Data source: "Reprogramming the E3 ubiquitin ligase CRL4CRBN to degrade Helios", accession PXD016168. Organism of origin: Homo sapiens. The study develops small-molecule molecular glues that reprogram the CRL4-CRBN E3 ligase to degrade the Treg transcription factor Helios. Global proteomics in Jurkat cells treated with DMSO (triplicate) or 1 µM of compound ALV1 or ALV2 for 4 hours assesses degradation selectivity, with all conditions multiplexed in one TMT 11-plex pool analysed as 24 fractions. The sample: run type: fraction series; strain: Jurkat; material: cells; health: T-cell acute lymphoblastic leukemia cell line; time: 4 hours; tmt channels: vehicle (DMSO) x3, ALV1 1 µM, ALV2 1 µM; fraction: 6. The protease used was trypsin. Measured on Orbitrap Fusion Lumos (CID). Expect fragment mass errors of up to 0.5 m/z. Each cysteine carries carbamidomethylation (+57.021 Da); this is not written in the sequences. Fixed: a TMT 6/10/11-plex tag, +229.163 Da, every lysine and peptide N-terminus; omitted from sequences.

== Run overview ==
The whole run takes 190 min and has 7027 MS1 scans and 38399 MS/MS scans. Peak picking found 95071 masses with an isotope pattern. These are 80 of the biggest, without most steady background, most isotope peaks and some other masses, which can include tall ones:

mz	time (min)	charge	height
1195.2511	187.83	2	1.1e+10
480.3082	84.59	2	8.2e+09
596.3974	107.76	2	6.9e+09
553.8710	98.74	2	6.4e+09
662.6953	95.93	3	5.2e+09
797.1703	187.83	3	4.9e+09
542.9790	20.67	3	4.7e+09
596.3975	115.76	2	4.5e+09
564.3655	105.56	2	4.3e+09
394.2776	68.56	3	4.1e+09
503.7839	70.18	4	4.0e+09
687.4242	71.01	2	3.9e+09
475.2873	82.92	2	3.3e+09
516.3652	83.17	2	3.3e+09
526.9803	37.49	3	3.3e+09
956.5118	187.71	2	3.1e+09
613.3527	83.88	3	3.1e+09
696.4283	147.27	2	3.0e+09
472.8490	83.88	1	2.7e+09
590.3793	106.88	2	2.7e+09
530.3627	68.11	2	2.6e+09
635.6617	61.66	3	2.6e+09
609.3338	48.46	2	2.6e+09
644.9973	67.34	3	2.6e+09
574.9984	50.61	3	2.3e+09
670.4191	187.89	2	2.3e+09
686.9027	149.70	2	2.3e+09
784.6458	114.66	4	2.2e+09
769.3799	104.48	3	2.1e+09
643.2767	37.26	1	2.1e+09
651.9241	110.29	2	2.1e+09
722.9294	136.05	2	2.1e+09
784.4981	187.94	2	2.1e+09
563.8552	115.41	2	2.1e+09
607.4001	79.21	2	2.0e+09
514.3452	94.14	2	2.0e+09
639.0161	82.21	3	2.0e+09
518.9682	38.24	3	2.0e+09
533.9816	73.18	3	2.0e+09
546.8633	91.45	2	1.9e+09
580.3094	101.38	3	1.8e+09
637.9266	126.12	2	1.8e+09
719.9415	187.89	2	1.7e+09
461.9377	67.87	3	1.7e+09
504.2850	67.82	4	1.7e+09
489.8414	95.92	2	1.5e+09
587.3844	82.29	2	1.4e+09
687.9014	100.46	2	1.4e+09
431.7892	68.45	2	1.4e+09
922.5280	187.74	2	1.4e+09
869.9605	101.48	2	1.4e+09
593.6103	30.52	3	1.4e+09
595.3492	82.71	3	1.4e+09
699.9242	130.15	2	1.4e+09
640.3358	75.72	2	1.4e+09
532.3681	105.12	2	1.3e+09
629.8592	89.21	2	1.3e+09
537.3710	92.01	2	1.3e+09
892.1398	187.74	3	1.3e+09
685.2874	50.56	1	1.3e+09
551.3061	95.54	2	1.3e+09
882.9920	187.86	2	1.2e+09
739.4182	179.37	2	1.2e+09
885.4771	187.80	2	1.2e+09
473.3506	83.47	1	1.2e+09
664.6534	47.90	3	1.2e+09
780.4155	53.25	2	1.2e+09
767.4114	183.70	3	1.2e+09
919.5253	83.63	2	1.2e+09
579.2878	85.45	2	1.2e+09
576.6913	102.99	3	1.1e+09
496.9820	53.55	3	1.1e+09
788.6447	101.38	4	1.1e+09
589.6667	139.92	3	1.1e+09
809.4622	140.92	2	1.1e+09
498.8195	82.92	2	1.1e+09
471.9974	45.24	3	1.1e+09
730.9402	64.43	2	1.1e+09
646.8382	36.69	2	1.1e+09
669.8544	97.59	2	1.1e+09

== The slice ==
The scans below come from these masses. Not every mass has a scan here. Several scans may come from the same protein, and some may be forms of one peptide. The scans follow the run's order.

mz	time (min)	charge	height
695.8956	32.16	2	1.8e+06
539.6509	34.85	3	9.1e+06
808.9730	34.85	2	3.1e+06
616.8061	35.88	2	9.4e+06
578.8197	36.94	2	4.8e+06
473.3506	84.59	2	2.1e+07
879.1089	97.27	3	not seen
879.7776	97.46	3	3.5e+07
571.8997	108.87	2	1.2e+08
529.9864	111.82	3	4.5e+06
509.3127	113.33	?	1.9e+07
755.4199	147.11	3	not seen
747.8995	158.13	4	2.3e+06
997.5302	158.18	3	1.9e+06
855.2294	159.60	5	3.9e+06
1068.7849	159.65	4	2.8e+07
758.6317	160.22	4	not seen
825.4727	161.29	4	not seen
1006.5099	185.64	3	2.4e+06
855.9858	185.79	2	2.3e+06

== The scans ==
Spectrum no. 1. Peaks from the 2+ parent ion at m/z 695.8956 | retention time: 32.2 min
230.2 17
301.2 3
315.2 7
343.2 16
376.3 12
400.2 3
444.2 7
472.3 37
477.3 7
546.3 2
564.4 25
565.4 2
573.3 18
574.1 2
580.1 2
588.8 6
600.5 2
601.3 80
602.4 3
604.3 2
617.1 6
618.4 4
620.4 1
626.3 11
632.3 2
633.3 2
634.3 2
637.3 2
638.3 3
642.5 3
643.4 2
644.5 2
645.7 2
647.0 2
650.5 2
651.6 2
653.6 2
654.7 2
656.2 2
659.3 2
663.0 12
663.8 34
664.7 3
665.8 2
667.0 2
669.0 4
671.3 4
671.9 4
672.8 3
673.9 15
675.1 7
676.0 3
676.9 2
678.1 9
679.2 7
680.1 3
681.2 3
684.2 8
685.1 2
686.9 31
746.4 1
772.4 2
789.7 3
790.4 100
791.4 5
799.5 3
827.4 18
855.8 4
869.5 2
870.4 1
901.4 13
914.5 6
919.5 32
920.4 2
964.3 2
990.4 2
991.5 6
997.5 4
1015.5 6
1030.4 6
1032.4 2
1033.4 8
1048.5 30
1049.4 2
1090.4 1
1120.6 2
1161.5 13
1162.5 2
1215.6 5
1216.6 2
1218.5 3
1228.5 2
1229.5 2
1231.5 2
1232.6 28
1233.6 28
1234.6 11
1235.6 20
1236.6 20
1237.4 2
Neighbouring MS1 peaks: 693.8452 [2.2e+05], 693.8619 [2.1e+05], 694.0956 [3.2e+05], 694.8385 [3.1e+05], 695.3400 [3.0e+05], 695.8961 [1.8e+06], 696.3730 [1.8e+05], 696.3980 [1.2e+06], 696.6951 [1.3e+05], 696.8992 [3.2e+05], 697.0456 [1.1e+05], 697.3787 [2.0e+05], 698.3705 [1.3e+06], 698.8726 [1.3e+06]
Fragment matches: 790.4: y5 | 601.3: b3 | 472.3: b2 | 919.5: y6 | 686.9: p-H2O²⁺ | 1048.5: y7 | 564.4: y3 | 827.4: b5 | 573.3: a3 | 343.2: b1 | 901.4: y6-H2O | 376.3: y1 | 477.3: y2 | 444.2: a2 | 315.2: a1 | 914.5: b6 | 1030.4: y7-H2O | 1015.5: b7 | 791.4: y5 iso1 | 997.5: b7-H2O | 799.5: a5 | 602.4: b3 iso1 | 772.4: y5-H2O | 565.4: y3 iso1 | 920.4: y6 iso1 | 1049.4: y7 iso1
Proposed sequence: LEEPESTK
Estimated confidence: 0.99
Other contenders: none

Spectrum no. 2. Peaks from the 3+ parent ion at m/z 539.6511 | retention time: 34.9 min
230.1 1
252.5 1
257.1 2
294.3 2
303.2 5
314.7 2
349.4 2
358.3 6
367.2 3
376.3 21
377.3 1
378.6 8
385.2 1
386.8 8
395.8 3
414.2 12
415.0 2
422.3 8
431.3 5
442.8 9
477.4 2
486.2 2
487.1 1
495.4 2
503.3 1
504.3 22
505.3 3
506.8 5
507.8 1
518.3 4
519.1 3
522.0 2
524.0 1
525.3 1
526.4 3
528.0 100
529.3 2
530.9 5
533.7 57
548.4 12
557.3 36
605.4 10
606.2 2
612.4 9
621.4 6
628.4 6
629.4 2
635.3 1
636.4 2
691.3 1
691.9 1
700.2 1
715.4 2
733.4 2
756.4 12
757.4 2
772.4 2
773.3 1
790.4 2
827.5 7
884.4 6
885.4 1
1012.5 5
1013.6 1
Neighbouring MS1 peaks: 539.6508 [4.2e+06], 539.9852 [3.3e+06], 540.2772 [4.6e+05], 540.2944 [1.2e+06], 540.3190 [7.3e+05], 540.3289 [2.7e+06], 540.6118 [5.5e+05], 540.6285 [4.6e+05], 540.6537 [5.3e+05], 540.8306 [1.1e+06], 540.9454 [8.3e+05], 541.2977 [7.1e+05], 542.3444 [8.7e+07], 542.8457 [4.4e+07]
Fragment matches: 533.7: p-H2O³⁺ | 557.3: b9²⁺ | 504.3: y2 | 376.3: y1 | 414.2: b6²⁺ | 548.4: b9-H2O²⁺ | 756.4: b5 | 605.4: y3 | 442.8: b7²⁺ | 612.4: b10-H2O²⁺ | 378.6: b5²⁺ | 422.3: y6-H2O²⁺ | 386.8: y5-H2O²⁺ | 827.5: b6 | 358.3: y1-H2O | 884.4: b7 | 628.4: b4 | 506.8: b8²⁺ | 303.2: y3²⁺ | 431.3: y6²⁺ | 1012.5: b8 | 367.2: y4²⁺ | 505.3: y2 iso1 | 395.8: y5²⁺ | 529.3: b3 | 629.4: b4 iso1 | 757.4: b5 iso1 | 606.2: y3 iso1 | 377.3: y1 iso1 | 885.4: b7 iso1 | 1013.6: b8 iso1
Proposed sequence: ELGVQAGQTQK
Estimated confidence: 0.99
Other contenders: none

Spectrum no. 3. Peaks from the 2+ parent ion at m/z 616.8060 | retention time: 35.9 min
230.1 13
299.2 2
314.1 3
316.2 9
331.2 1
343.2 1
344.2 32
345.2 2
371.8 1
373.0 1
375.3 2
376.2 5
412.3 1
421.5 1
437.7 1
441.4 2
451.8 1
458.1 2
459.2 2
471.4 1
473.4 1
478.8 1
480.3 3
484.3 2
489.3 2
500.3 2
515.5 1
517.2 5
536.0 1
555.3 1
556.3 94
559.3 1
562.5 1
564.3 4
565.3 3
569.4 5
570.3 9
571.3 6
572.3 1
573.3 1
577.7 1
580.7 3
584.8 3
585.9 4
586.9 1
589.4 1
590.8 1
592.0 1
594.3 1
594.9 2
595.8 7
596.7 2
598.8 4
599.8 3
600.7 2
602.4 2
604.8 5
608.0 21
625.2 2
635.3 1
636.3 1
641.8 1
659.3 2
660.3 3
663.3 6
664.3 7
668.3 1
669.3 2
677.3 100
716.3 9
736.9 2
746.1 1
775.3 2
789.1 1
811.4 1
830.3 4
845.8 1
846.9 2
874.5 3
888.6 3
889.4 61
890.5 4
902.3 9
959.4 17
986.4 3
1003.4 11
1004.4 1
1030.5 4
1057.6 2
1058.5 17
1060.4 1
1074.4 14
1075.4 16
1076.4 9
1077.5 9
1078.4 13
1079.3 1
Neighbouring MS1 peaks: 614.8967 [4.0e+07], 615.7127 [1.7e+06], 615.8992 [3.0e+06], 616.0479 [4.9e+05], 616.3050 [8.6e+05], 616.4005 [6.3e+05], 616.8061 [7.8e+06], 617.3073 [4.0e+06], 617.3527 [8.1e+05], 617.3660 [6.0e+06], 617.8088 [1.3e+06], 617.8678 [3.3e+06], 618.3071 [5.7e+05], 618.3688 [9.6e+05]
Fragment matches: 677.3: y5 | 556.3: b3 | 889.4: y7 | 344.2: b1 | 608.0: p-H2O²⁺ | 1058.5: b7 | 959.4: b6 | 316.2: a1 | 716.3: b4 | 902.3: b5 | 517.2: y4 | 1030.5: a7 | 890.5: y7 iso1 | 660.3: y5-NH3 | 314.1: y3-NH3 | 659.3: y5-H2O
Proposed sequence: NPDCWGVR
Estimated confidence: 0.99
Other contenders: none

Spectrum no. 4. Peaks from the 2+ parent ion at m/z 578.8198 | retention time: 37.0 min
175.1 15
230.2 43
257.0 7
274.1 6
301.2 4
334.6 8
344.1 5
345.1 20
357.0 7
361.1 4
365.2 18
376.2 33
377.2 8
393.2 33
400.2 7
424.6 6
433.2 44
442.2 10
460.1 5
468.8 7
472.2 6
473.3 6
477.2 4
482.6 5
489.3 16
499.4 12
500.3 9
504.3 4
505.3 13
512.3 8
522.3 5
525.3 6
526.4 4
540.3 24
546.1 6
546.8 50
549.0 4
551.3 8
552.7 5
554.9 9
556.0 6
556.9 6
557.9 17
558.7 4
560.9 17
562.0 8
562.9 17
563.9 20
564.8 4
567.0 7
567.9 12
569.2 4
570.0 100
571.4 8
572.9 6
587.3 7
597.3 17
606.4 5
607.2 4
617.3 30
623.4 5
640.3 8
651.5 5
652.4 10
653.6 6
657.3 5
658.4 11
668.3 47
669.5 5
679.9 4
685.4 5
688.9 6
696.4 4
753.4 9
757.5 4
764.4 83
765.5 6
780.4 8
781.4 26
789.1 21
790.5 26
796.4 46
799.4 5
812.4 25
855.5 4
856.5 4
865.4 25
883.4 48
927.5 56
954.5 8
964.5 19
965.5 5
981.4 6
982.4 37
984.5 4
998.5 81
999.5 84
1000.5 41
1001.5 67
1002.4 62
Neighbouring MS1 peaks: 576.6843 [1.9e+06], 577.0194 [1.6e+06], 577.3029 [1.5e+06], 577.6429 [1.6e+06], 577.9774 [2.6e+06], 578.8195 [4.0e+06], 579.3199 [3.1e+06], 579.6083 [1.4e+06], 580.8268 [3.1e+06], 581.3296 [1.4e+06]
Fragment matches: 570.0: p-H2O²⁺ | 764.4: y7 | 883.4: b6 | 668.3: b4 | 796.4: b5 | 982.4: b7 | 393.2: b1 | 617.3: y6 | 865.4: b6-H2O | 540.3: b2 | 964.5: b7-H2O | 365.2: a1 | 597.3: b3 | 489.3: y4 | 175.1: y1 | 954.5: a7 | 512.3: a2 | 640.3: a4 | 472.2: y4-NH3 | 274.1: y2 | 765.5: y7 iso1 | 669.5: b4 iso1 | 344.1: y3-NH3 | 522.3: b2-H2O | 361.1: y3 | 855.5: a6
Proposed sequence: YFGAQSVR
Estimated confidence: 0.99
Other contenders: none

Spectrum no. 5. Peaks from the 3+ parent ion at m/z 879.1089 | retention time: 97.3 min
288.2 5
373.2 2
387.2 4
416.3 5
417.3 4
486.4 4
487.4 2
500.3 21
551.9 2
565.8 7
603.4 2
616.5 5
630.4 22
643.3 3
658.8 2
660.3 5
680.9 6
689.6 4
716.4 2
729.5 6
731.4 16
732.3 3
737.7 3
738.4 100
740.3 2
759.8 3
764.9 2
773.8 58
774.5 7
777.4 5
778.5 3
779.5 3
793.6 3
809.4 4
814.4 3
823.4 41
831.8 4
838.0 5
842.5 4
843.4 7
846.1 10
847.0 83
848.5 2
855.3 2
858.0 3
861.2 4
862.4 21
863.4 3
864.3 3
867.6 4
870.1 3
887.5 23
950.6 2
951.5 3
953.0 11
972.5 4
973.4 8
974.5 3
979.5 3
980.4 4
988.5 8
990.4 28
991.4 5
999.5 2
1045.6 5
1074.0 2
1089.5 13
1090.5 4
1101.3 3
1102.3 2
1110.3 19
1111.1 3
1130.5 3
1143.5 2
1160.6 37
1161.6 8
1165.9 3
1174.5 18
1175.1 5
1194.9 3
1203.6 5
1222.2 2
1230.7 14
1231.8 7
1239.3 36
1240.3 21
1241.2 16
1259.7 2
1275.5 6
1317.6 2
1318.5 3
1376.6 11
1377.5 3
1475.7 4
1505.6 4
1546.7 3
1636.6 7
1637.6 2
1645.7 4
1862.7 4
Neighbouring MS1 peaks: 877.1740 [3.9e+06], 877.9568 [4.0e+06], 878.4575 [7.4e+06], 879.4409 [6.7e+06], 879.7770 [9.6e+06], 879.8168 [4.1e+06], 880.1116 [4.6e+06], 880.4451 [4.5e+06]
Fragment matches: 738.4: b9²⁺ | 773.8: b10²⁺ | 823.4: b11²⁺ | 1160.6: y10 | 990.4: y8 | 887.5: b12²⁺ | 630.4: b7²⁺ | 862.4: y7 | 500.3: b5²⁺ | 1110.3: b16²⁺ | 1174.5: b17²⁺ | 731.4: y6 | 1089.5: y9 | 953.0: b13²⁺ | 1376.6: y12 | 988.5: b14²⁺ | 1161.6: y10 iso1 | 973.4: y8-NH3 | 565.8: b6²⁺ | 1636.6: y14 | 1275.5: y11 | 660.3: y5 | 288.2: y2 | 1045.6: b15²⁺ | 991.4: y8 iso1 | 416.3: b2 | 972.5: y8-H2O | 387.2: b3²⁺ | 1862.7: y16 | 1090.5: y9 iso1 | 1475.7: b9 | 842.5: a4 | 863.4: y7 iso1 | 974.5: y8-NH3 iso1 | 643.3: y5-NH3 | 1377.5: y12 iso1 | 732.3: y6 iso1 | 1637.6: y14 iso1 | 999.5: b5 | 1259.7: b7
Proposed sequence: GEKPEMETDAVQMANEELR
Estimated confidence: 0.99
Other contenders: none

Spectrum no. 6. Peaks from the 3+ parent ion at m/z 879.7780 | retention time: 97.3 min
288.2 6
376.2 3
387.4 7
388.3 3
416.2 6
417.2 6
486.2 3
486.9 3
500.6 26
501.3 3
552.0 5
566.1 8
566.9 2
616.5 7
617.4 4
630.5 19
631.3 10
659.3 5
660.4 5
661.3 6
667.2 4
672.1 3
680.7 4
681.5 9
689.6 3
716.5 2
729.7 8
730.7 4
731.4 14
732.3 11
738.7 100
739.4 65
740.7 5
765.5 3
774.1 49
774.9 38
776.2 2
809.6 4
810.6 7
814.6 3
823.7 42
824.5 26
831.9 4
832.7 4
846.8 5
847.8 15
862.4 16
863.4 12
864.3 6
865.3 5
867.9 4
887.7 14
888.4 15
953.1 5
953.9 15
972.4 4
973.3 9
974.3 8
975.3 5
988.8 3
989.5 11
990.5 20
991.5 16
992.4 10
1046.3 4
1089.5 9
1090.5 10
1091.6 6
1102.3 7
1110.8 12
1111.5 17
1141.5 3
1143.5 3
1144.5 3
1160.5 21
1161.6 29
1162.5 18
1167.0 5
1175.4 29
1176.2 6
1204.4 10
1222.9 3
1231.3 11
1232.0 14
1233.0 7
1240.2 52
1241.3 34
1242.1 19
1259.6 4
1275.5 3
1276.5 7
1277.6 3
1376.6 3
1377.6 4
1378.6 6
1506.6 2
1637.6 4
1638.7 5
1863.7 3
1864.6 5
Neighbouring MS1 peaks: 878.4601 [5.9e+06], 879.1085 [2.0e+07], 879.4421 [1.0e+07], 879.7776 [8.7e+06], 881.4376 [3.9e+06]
Fragment matches: 738.7: b9²⁺ | 774.1: b10²⁺ | 823.7: b11²⁺ | 1175.4: y18²⁺ | 500.6: b5²⁺ | 1160.5: y10 | 990.5: y8 | 630.5: b7²⁺ | 991.5: y8 iso1 | 862.4: y7 | 731.4: y6 | 887.7: b12²⁺ | 1110.8: y17²⁺ | 1231.3: b18²⁺ | 973.3: y8-NH3 | 1089.5: y9 | 387.4: b3²⁺ | 416.2: b2 | 288.2: y2 | 660.4: y5 | 953.1: b13²⁺ | 1259.6: b7 | 972.4: y8-H2O | 1275.5: y11 | 1376.6: y12
Proposed sequence: GEKPEMETDAVQMANEELR at M+2
Estimated confidence: 0.80
Other contenders: GEKPEMETDAVQMAN(+0.98)EELR at M+1 - 0.10
Deamidation and a 13C precursor both add about 1 Da.

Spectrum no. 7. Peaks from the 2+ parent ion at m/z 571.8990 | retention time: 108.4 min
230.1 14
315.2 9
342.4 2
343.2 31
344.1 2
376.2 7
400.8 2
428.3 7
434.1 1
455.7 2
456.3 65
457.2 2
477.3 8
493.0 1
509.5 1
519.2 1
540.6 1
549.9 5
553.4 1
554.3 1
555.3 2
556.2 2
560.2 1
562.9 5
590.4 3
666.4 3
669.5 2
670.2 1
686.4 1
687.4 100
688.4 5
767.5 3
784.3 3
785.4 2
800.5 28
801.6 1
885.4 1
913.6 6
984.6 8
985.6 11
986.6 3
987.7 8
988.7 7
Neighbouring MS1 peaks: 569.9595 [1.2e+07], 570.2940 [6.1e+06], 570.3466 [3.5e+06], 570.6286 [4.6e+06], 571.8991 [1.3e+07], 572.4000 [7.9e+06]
Fragment matches: no assignments
Proposed sequence: unassigned

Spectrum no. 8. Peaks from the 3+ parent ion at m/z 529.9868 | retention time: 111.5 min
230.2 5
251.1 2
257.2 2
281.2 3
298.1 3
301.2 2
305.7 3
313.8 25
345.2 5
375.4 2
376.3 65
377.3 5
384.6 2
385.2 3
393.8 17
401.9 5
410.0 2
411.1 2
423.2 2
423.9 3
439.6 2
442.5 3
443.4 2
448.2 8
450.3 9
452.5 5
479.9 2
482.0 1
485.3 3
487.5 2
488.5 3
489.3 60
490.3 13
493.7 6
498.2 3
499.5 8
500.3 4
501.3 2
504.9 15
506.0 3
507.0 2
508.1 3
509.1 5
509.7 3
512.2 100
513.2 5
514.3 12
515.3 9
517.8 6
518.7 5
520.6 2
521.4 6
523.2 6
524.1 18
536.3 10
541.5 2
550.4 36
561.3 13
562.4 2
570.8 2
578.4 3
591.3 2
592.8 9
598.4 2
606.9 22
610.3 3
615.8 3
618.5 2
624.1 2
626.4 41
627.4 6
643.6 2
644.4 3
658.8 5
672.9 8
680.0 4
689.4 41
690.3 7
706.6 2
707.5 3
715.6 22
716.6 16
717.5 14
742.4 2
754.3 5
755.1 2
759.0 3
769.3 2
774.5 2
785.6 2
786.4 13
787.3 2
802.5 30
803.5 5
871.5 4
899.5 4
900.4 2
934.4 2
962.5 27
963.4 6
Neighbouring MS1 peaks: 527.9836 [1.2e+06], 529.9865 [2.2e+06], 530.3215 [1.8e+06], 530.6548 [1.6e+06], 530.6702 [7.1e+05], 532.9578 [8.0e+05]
Fragment matches: 376.3: y1 | 489.3: y2 | 626.4: y3 | 689.4: b4 | 550.4: b7²⁺ | 802.5: b5 | 962.5: b6 | 313.8: y3²⁺ | 606.9: b8²⁺ | 524.1: p-H2O³⁺ | 393.8: y4²⁺ | 561.3: b3 | 786.4: y4 | 490.3: y2 iso1 | 514.3: y6²⁺ | 450.3: y5²⁺ | 448.2: b2 | 690.3: b4 iso1 | 627.4: y3 iso1 | 963.4: b6 iso1 | 377.3: y1 iso1 | 803.5: b5 iso1 | 899.5: y5 | 644.4: y8²⁺ | 787.3: y4 iso1 | 900.4: y5 iso1 | 562.4: b3 iso1
Proposed sequence: AFLQLCHLK
Estimated confidence: 0.99
Other contenders: none

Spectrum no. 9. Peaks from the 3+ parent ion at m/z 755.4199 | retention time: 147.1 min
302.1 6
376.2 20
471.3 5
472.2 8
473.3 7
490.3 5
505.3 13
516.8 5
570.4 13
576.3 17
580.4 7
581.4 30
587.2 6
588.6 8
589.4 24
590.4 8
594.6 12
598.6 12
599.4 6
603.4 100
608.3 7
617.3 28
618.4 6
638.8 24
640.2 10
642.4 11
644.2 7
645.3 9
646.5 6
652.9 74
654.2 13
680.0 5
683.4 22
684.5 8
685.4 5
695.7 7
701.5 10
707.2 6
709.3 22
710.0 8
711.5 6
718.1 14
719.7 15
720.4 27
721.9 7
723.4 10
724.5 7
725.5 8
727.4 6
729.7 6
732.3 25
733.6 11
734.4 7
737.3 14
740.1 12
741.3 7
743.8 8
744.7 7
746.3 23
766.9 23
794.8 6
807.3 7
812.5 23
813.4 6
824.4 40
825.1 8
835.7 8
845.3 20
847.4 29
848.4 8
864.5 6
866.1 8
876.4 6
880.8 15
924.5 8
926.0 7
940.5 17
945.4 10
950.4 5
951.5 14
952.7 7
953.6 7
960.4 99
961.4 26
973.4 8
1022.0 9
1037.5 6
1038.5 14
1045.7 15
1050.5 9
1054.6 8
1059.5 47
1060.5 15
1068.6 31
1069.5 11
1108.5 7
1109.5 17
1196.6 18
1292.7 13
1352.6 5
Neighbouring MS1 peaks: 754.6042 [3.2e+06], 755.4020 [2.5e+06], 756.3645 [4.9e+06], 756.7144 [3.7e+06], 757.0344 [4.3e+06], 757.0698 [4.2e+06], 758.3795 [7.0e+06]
Fragment matches: 603.4: b8²⁺ | 960.4: y8 | 652.9: b9²⁺ | 1059.5: y9 | 824.4: b12²⁺ | 1068.6: b7 | 847.4: y7 | 617.3: y5 | 732.3: y6 | 812.5: b5 | 766.9: b11²⁺ | 683.4: b4 | 709.3: b10²⁺ | 1196.6: y10 | 940.5: b6 | 1045.7: b16²⁺ | 880.8: b13²⁺ | 1060.5: y9 iso1 | 570.4: b3 | 598.6: y10²⁺ or y15³⁺ | 1069.5: b7 iso1 | 1050.5: b7-H2O | 684.5: b4 iso1 | 924.5: b14²⁺ | 848.4: y7 iso1 | 618.4: y5 iso1 | 813.4: b5 iso1 | 471.3: b2
Proposed sequence: LQVLEQQHVIDDLSLER
Estimated confidence: 0.99
Other contenders: none

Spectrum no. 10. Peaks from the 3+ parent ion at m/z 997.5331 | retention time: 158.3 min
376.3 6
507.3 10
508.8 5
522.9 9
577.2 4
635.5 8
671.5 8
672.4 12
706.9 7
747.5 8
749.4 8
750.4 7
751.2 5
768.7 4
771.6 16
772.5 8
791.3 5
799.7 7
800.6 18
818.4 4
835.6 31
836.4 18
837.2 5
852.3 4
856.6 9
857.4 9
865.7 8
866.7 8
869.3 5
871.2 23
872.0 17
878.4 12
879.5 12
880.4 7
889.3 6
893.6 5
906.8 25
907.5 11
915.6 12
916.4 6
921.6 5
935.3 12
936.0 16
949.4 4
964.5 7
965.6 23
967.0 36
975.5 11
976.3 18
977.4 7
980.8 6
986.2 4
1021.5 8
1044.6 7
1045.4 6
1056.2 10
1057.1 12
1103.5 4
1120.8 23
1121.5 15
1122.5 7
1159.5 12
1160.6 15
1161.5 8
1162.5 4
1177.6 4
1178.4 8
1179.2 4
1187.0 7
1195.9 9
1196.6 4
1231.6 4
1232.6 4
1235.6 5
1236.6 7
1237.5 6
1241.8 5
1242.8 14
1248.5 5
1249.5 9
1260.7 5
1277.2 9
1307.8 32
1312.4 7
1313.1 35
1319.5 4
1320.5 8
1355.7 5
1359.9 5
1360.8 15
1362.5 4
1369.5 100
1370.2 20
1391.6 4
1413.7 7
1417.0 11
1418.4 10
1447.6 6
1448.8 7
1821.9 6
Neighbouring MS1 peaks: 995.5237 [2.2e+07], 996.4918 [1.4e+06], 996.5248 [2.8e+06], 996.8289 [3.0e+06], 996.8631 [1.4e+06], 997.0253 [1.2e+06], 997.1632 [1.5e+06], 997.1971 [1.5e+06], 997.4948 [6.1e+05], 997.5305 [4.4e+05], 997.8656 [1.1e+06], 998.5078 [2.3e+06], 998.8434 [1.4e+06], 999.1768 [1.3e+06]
Fragment matches: 835.6: b12²⁺ | 871.2: b13²⁺ | 1120.8: b17²⁺ or y7 | 771.6: b10²⁺ | 915.6: y15-H2O²⁺ | 878.4: y5 | 935.3: b14²⁺ | 507.3: y2 | 1056.2: b16²⁺ | 522.9: b5²⁺ | 749.4: y4 | 635.5: y3 | 671.5: b8²⁺ | 747.5: b2 | 706.9: b9²⁺ | 1044.6: b5 | 1447.6: y11 | 376.3: y1 | 1248.5: y8 | 1241.8: b19²⁺ | 1319.5: y9 | 1231.6: y8-NH3 | 1177.6: b18²⁺
Proposed sequence: CKPSLPAEAEGAAQELENQMK at M+2
Estimated confidence: 0.80
Other contenders: CKPSLPAEAEGAAQELEN(+0.98)QMK at M+1 - 0.15
Deamidation and a 13C precursor both add about 1 Da.

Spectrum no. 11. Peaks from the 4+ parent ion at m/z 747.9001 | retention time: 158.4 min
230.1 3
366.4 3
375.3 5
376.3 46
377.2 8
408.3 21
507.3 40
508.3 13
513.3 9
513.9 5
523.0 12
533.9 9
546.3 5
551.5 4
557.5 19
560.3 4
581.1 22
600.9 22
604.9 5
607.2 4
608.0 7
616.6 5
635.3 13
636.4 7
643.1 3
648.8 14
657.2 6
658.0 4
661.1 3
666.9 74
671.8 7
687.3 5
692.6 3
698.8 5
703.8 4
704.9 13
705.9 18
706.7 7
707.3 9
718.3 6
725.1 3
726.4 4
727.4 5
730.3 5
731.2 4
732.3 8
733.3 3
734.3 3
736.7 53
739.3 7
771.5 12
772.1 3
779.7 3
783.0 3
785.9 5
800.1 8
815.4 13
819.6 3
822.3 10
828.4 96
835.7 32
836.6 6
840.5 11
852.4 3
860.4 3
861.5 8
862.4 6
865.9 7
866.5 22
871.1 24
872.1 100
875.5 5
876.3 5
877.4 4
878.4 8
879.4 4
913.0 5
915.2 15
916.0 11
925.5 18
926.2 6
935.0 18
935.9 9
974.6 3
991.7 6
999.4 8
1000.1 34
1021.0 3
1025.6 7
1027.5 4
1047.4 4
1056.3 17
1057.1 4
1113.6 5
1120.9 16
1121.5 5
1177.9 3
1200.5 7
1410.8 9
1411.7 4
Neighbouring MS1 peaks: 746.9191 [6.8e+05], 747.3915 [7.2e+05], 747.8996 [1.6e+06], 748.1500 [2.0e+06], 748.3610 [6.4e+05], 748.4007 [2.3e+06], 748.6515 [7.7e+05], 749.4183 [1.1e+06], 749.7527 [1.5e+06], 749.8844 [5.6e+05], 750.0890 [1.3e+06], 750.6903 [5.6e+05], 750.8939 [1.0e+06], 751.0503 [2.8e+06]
Fragment matches: 376.3: y1 | 507.3: y2 | 835.7: b12²⁺ | 871.1: b13²⁺ | 935.0: b14²⁺ | 1056.3: b16²⁺ | 1120.9: b17²⁺ | 635.3: y3 | 508.3: y2 iso1 | 815.4: y13-H2O²⁺ | 771.5: b10²⁺ | 523.0: b5²⁺ | 707.3: b9²⁺ | 878.4: y5 | 800.1: b11²⁺ | 732.3: y4-NH3 | 377.2: y1 iso1 | 1121.5: y19²⁺ | 879.4: y5 iso1 | 733.3: y4-NH3 iso1 | 860.4: y5-H2O
Proposed sequence: CKPSLPAEAEGAAQELENQMK
Estimated confidence: 0.99
Other contenders: none

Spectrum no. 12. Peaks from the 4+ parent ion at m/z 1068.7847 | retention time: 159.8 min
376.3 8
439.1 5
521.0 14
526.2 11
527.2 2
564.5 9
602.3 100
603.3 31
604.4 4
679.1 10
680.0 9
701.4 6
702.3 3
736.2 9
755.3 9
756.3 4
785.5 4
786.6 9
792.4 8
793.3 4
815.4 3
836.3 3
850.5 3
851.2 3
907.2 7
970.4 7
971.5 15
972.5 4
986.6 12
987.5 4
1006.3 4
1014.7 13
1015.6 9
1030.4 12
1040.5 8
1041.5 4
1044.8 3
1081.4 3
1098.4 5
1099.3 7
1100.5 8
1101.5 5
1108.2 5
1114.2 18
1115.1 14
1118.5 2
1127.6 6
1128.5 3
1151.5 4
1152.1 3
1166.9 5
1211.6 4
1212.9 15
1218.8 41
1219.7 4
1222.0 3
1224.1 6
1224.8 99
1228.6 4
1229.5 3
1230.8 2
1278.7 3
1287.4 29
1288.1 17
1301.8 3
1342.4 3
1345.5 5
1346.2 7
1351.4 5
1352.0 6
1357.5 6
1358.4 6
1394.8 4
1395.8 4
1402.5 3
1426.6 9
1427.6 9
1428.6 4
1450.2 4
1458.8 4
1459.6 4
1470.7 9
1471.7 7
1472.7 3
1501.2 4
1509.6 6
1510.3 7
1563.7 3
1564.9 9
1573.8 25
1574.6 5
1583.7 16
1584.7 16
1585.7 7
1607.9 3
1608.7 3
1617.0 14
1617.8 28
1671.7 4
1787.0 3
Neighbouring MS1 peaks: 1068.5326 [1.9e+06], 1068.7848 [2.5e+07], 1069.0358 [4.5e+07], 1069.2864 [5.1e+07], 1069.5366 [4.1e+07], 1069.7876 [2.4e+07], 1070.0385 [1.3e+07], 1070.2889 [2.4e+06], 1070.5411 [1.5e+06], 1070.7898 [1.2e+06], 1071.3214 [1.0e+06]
Fragment matches: 602.3: y3 | 603.3: y3 iso1 | 1287.4: b22²⁺ | 1114.2: b19-H2O²⁺ | 1584.7: b12 iso1 | 1583.7: b12 | 971.5: b7 | 521.0: y7²⁺ | 1617.0: b28²⁺ | 1014.7: y16²⁺ | 1030.4: b17²⁺ | 986.6: b16²⁺ | 526.2: b3-NH3 | 679.1: y10²⁺ | 786.6: y12²⁺ | 1470.7: b11 | 564.5: y8²⁺ | 1100.5: b8 | 376.3: y1 | 1040.5: y7 | 1471.7: b11 iso1 | 1127.6: y8 | 701.4: y4 | 1357.5: b10 | 1101.5: b8 iso1 | 785.5: b5 | 1394.8: b24²⁺ | 1228.6: b9 | 972.5: b7 iso1 | 1211.6: b9-NH3 | 1041.5: y7 iso1 | 815.4: y5 | 1229.5: b9 iso1 | 702.3: y4 iso1 | 1301.8: y22²⁺ | 1128.5: y8 iso1 | 527.2: b3-NH3 iso1
Proposed sequence: QQGLEDAEQELLSDDASSVSQIQSQTQSPQNVPEK
Estimated confidence: 0.99
Other contenders: none

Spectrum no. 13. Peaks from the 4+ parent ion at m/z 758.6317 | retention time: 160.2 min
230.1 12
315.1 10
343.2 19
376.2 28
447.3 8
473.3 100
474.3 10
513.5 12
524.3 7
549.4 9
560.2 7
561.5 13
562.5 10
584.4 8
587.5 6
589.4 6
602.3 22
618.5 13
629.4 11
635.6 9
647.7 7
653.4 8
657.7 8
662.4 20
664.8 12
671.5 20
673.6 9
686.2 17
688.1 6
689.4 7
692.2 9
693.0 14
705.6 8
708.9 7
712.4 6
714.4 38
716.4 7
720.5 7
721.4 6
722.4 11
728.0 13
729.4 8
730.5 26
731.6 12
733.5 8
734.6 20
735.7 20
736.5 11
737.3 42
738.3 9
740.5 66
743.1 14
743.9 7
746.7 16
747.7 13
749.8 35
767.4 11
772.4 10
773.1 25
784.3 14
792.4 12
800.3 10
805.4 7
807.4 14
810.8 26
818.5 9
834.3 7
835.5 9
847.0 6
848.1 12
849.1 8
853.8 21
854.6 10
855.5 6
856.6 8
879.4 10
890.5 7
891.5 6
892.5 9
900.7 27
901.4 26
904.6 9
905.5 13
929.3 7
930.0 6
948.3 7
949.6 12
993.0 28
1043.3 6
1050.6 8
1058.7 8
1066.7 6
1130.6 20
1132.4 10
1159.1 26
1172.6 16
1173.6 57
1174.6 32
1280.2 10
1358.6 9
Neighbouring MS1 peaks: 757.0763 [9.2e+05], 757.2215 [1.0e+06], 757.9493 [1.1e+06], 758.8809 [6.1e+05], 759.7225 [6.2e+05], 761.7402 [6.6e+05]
Fragment matches: 473.3: y2 | 714.4: b11²⁺ | 749.8: b12²⁺ | 993.0: b17²⁺ | 376.2: y1 | 900.7: y6 or b15²⁺ | 1159.1: b20²⁺ | 602.3: y3 | 1130.6: b19²⁺ | 807.4: b13²⁺ | 664.8: b10²⁺ | 767.4: y12²⁺ | 629.4: b9²⁺ | 1280.2: b22²⁺ | 474.3: y2 iso1 | 772.4: y5 | 549.4: b8²⁺ | 584.4: y3-H2O | 524.3: y7²⁺ | 1066.7: b18²⁺
Proposed sequence: AHM(+15.99)NVDIACAVADGENAFQGLEPK
Estimated confidence: 0.99
Other contenders: none

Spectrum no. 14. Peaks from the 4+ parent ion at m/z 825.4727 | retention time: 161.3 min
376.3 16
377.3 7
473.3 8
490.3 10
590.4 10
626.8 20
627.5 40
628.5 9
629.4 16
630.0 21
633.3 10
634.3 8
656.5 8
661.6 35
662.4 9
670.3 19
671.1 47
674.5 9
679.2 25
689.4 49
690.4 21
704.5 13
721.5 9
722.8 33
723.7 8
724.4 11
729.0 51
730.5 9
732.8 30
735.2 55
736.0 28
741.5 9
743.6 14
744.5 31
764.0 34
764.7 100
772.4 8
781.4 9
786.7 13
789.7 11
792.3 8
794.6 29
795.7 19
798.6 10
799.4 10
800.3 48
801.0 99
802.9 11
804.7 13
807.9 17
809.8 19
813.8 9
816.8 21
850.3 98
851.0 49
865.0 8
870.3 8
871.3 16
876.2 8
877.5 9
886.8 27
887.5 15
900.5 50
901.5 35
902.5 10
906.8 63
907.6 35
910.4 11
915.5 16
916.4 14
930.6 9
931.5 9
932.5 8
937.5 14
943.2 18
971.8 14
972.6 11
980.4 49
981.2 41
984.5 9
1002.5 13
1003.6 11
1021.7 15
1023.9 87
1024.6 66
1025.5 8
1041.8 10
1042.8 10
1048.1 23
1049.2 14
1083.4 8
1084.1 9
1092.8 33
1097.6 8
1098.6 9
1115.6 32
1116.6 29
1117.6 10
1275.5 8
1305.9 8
Fragment matches: 850.3: y12²⁺ | 1023.9: y15²⁺ | 906.8: y13²⁺ | 900.5: y6 | 980.4: y14²⁺ | 689.4: b5 | 800.3: b13²⁺ or b19³⁺ | 901.5: y6 iso1 | 764.0: y10²⁺ | 1115.6: b9 | 1116.6: b9 iso1 | 886.8: b15²⁺ | 679.2: y8²⁺ | 690.4: b5 iso1 | 915.5: b7 | 376.3: y1 | 1002.5: b8 | 490.3: y2 | 590.4: b4 | 674.5: y4 | 1097.6: b9-H2O | 473.3: y2-NH3 | 1083.4: y16-H2O²⁺
Proposed sequence: TGTTVPESIHSFIGDGLVKPEALNK at M+1
Estimated confidence: 0.99
Other contenders: none

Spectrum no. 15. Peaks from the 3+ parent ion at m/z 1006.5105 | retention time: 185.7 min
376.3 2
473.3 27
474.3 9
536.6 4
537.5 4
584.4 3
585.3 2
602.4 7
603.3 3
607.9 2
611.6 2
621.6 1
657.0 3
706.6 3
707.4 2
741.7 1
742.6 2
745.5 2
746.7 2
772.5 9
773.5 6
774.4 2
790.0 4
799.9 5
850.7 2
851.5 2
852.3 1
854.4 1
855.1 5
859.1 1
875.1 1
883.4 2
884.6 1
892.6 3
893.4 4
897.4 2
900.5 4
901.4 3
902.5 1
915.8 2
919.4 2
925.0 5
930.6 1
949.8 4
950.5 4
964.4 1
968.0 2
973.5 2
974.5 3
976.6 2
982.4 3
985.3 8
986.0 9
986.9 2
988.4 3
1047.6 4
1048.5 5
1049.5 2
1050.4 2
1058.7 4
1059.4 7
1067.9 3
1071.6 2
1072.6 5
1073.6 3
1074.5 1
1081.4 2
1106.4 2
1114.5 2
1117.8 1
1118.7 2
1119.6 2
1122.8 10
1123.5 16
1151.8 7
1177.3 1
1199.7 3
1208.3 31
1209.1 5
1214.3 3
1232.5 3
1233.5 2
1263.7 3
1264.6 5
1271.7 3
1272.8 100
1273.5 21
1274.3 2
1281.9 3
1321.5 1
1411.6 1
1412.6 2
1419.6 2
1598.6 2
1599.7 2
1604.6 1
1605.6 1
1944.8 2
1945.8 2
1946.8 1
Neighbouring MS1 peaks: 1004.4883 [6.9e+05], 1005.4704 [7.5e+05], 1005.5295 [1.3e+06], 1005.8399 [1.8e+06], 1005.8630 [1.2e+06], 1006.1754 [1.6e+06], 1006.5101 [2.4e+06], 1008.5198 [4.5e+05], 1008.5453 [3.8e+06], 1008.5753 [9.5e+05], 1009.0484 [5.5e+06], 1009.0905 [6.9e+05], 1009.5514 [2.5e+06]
Fragment matches: 473.3: y2 | 1122.8: b19²⁺ | 772.5: y5 | 474.3: y2 iso1 | 985.3: b17²⁺ | 602.4: y3 | 773.5: y5 iso1 | 1058.7: b18²⁺ | 900.5: y6 | 1047.6: y7 | 657.0: b10²⁺ | 892.6: b15²⁺ | 584.4: y3-H2O | 603.3: y3 iso1 | 1232.5: y9 | 1081.4: b8 | 376.3: y1 | 1233.5: y9 iso1 | 968.0: y16²⁺ | 897.4: b6 | 1118.7: y8
Proposed sequence: AHMNVDIACAVADGENAFQGLEPK at M+2
Estimated confidence: 0.60
Other contenders: AHMN(+0.98)VDIACAVADGENAFQGLEPK at M+1 - 0.20; AHMNVDIACAVADGEN(+0.98)AFQGLEPK at M+1 - 0.10
Deamidation and a 13C precursor both add about 1 Da.

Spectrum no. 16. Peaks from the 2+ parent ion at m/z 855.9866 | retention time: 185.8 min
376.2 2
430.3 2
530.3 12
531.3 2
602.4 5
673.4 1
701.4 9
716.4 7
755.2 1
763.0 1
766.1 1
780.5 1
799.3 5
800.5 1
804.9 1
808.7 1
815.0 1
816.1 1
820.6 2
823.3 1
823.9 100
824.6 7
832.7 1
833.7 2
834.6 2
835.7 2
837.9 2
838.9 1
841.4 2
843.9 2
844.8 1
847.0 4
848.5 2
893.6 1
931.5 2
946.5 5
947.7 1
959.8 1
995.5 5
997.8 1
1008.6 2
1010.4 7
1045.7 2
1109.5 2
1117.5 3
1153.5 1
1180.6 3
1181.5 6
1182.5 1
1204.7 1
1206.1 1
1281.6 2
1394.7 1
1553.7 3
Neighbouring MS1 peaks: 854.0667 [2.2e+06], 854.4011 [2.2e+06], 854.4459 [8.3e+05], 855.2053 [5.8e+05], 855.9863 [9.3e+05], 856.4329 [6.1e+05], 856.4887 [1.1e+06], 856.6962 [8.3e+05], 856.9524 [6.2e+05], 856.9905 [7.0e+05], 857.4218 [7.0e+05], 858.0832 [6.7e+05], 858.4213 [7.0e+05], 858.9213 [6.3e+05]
Fragment matches: 530.3: y3 | 701.4: b5 | 716.4: y4 | 1010.4: y6 | 1181.5: b8 | 995.5: b7 | 602.4: b4 | 847.0: p-H2O²⁺ | 1180.6: y8 | 848.5: b6 | 376.2: y1 | 1281.6: y9 | 531.3: b3 | 1109.5: y7 | 1182.5: b8 iso1
Proposed sequence: SLTAVFM(+15.99)WPGK
Estimated confidence: 0.99
Other contenders: none

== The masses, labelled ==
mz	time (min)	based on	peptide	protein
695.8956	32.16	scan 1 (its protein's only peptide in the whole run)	LEEPESTK	CEP95 (rests on one peptide)
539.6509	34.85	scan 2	ELGVQAGQTQK	JAKMIP1
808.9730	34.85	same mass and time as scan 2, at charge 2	ELGVQAGQTQK	JAKMIP1
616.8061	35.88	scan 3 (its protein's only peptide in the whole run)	NPDCWGVR	CDCA7 (rests on one peptide)
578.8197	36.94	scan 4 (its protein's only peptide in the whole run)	YFGAQSVR	RNPC3 (rests on one peptide)
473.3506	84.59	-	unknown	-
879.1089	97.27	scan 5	GEKPEMETDAVQMANEELR	JAKMIP1
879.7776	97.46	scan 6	GEKPEMETDAVQMANEELR at M+2 (uncertain)	JAKMIP1
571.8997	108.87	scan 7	unknown	-
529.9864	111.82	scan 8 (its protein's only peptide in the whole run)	AFLQLCHLK	ZNF408 (rests on one peptide)
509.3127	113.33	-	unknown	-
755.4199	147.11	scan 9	LQVLEQQHVIDDLSLER	JAKMIP1
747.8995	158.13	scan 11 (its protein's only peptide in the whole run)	CKPSLPAEAEGAAQELENQMK	TMEM120A (rests on one peptide)
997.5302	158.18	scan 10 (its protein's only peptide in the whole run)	CKPSLPAEAEGAAQELENQMK at M+2 (uncertain)	TMEM120A (rests on one peptide)
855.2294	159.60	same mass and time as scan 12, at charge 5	QQGLEDAEQELLSDDASSVSQIQSQTQSPQNVPEK	ADD3
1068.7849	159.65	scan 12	QQGLEDAEQELLSDDASSVSQIQSQTQSPQNVPEK	ADD3
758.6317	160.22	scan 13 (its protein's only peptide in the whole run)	AHM(+15.99)NVDIACAVADGENAFQGLEPK	YY1AP1 (rests on one peptide)
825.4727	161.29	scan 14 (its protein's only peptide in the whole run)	TGTTVPESIHSFIGDGLVKPEALNK at M+1	MTOR (rests on one peptide)
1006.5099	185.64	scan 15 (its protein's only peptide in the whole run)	AHMNVDIACAVADGENAFQGLEPK at M+2 (uncertain)	YY1AP1 (rests on one peptide)
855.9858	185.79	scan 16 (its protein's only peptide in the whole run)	SLTAVFM(+15.99)WPGK	SLC29A1 (rests on one peptide)

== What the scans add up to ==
- Scans 2, 5, 6 and 9: 3 peptides of Janus kinase and microtubule-interacting protein 1 (JAKMIP1, Q96N16). These scans cover residues 9-27, 225-235 and 400-416 of its 626 residues.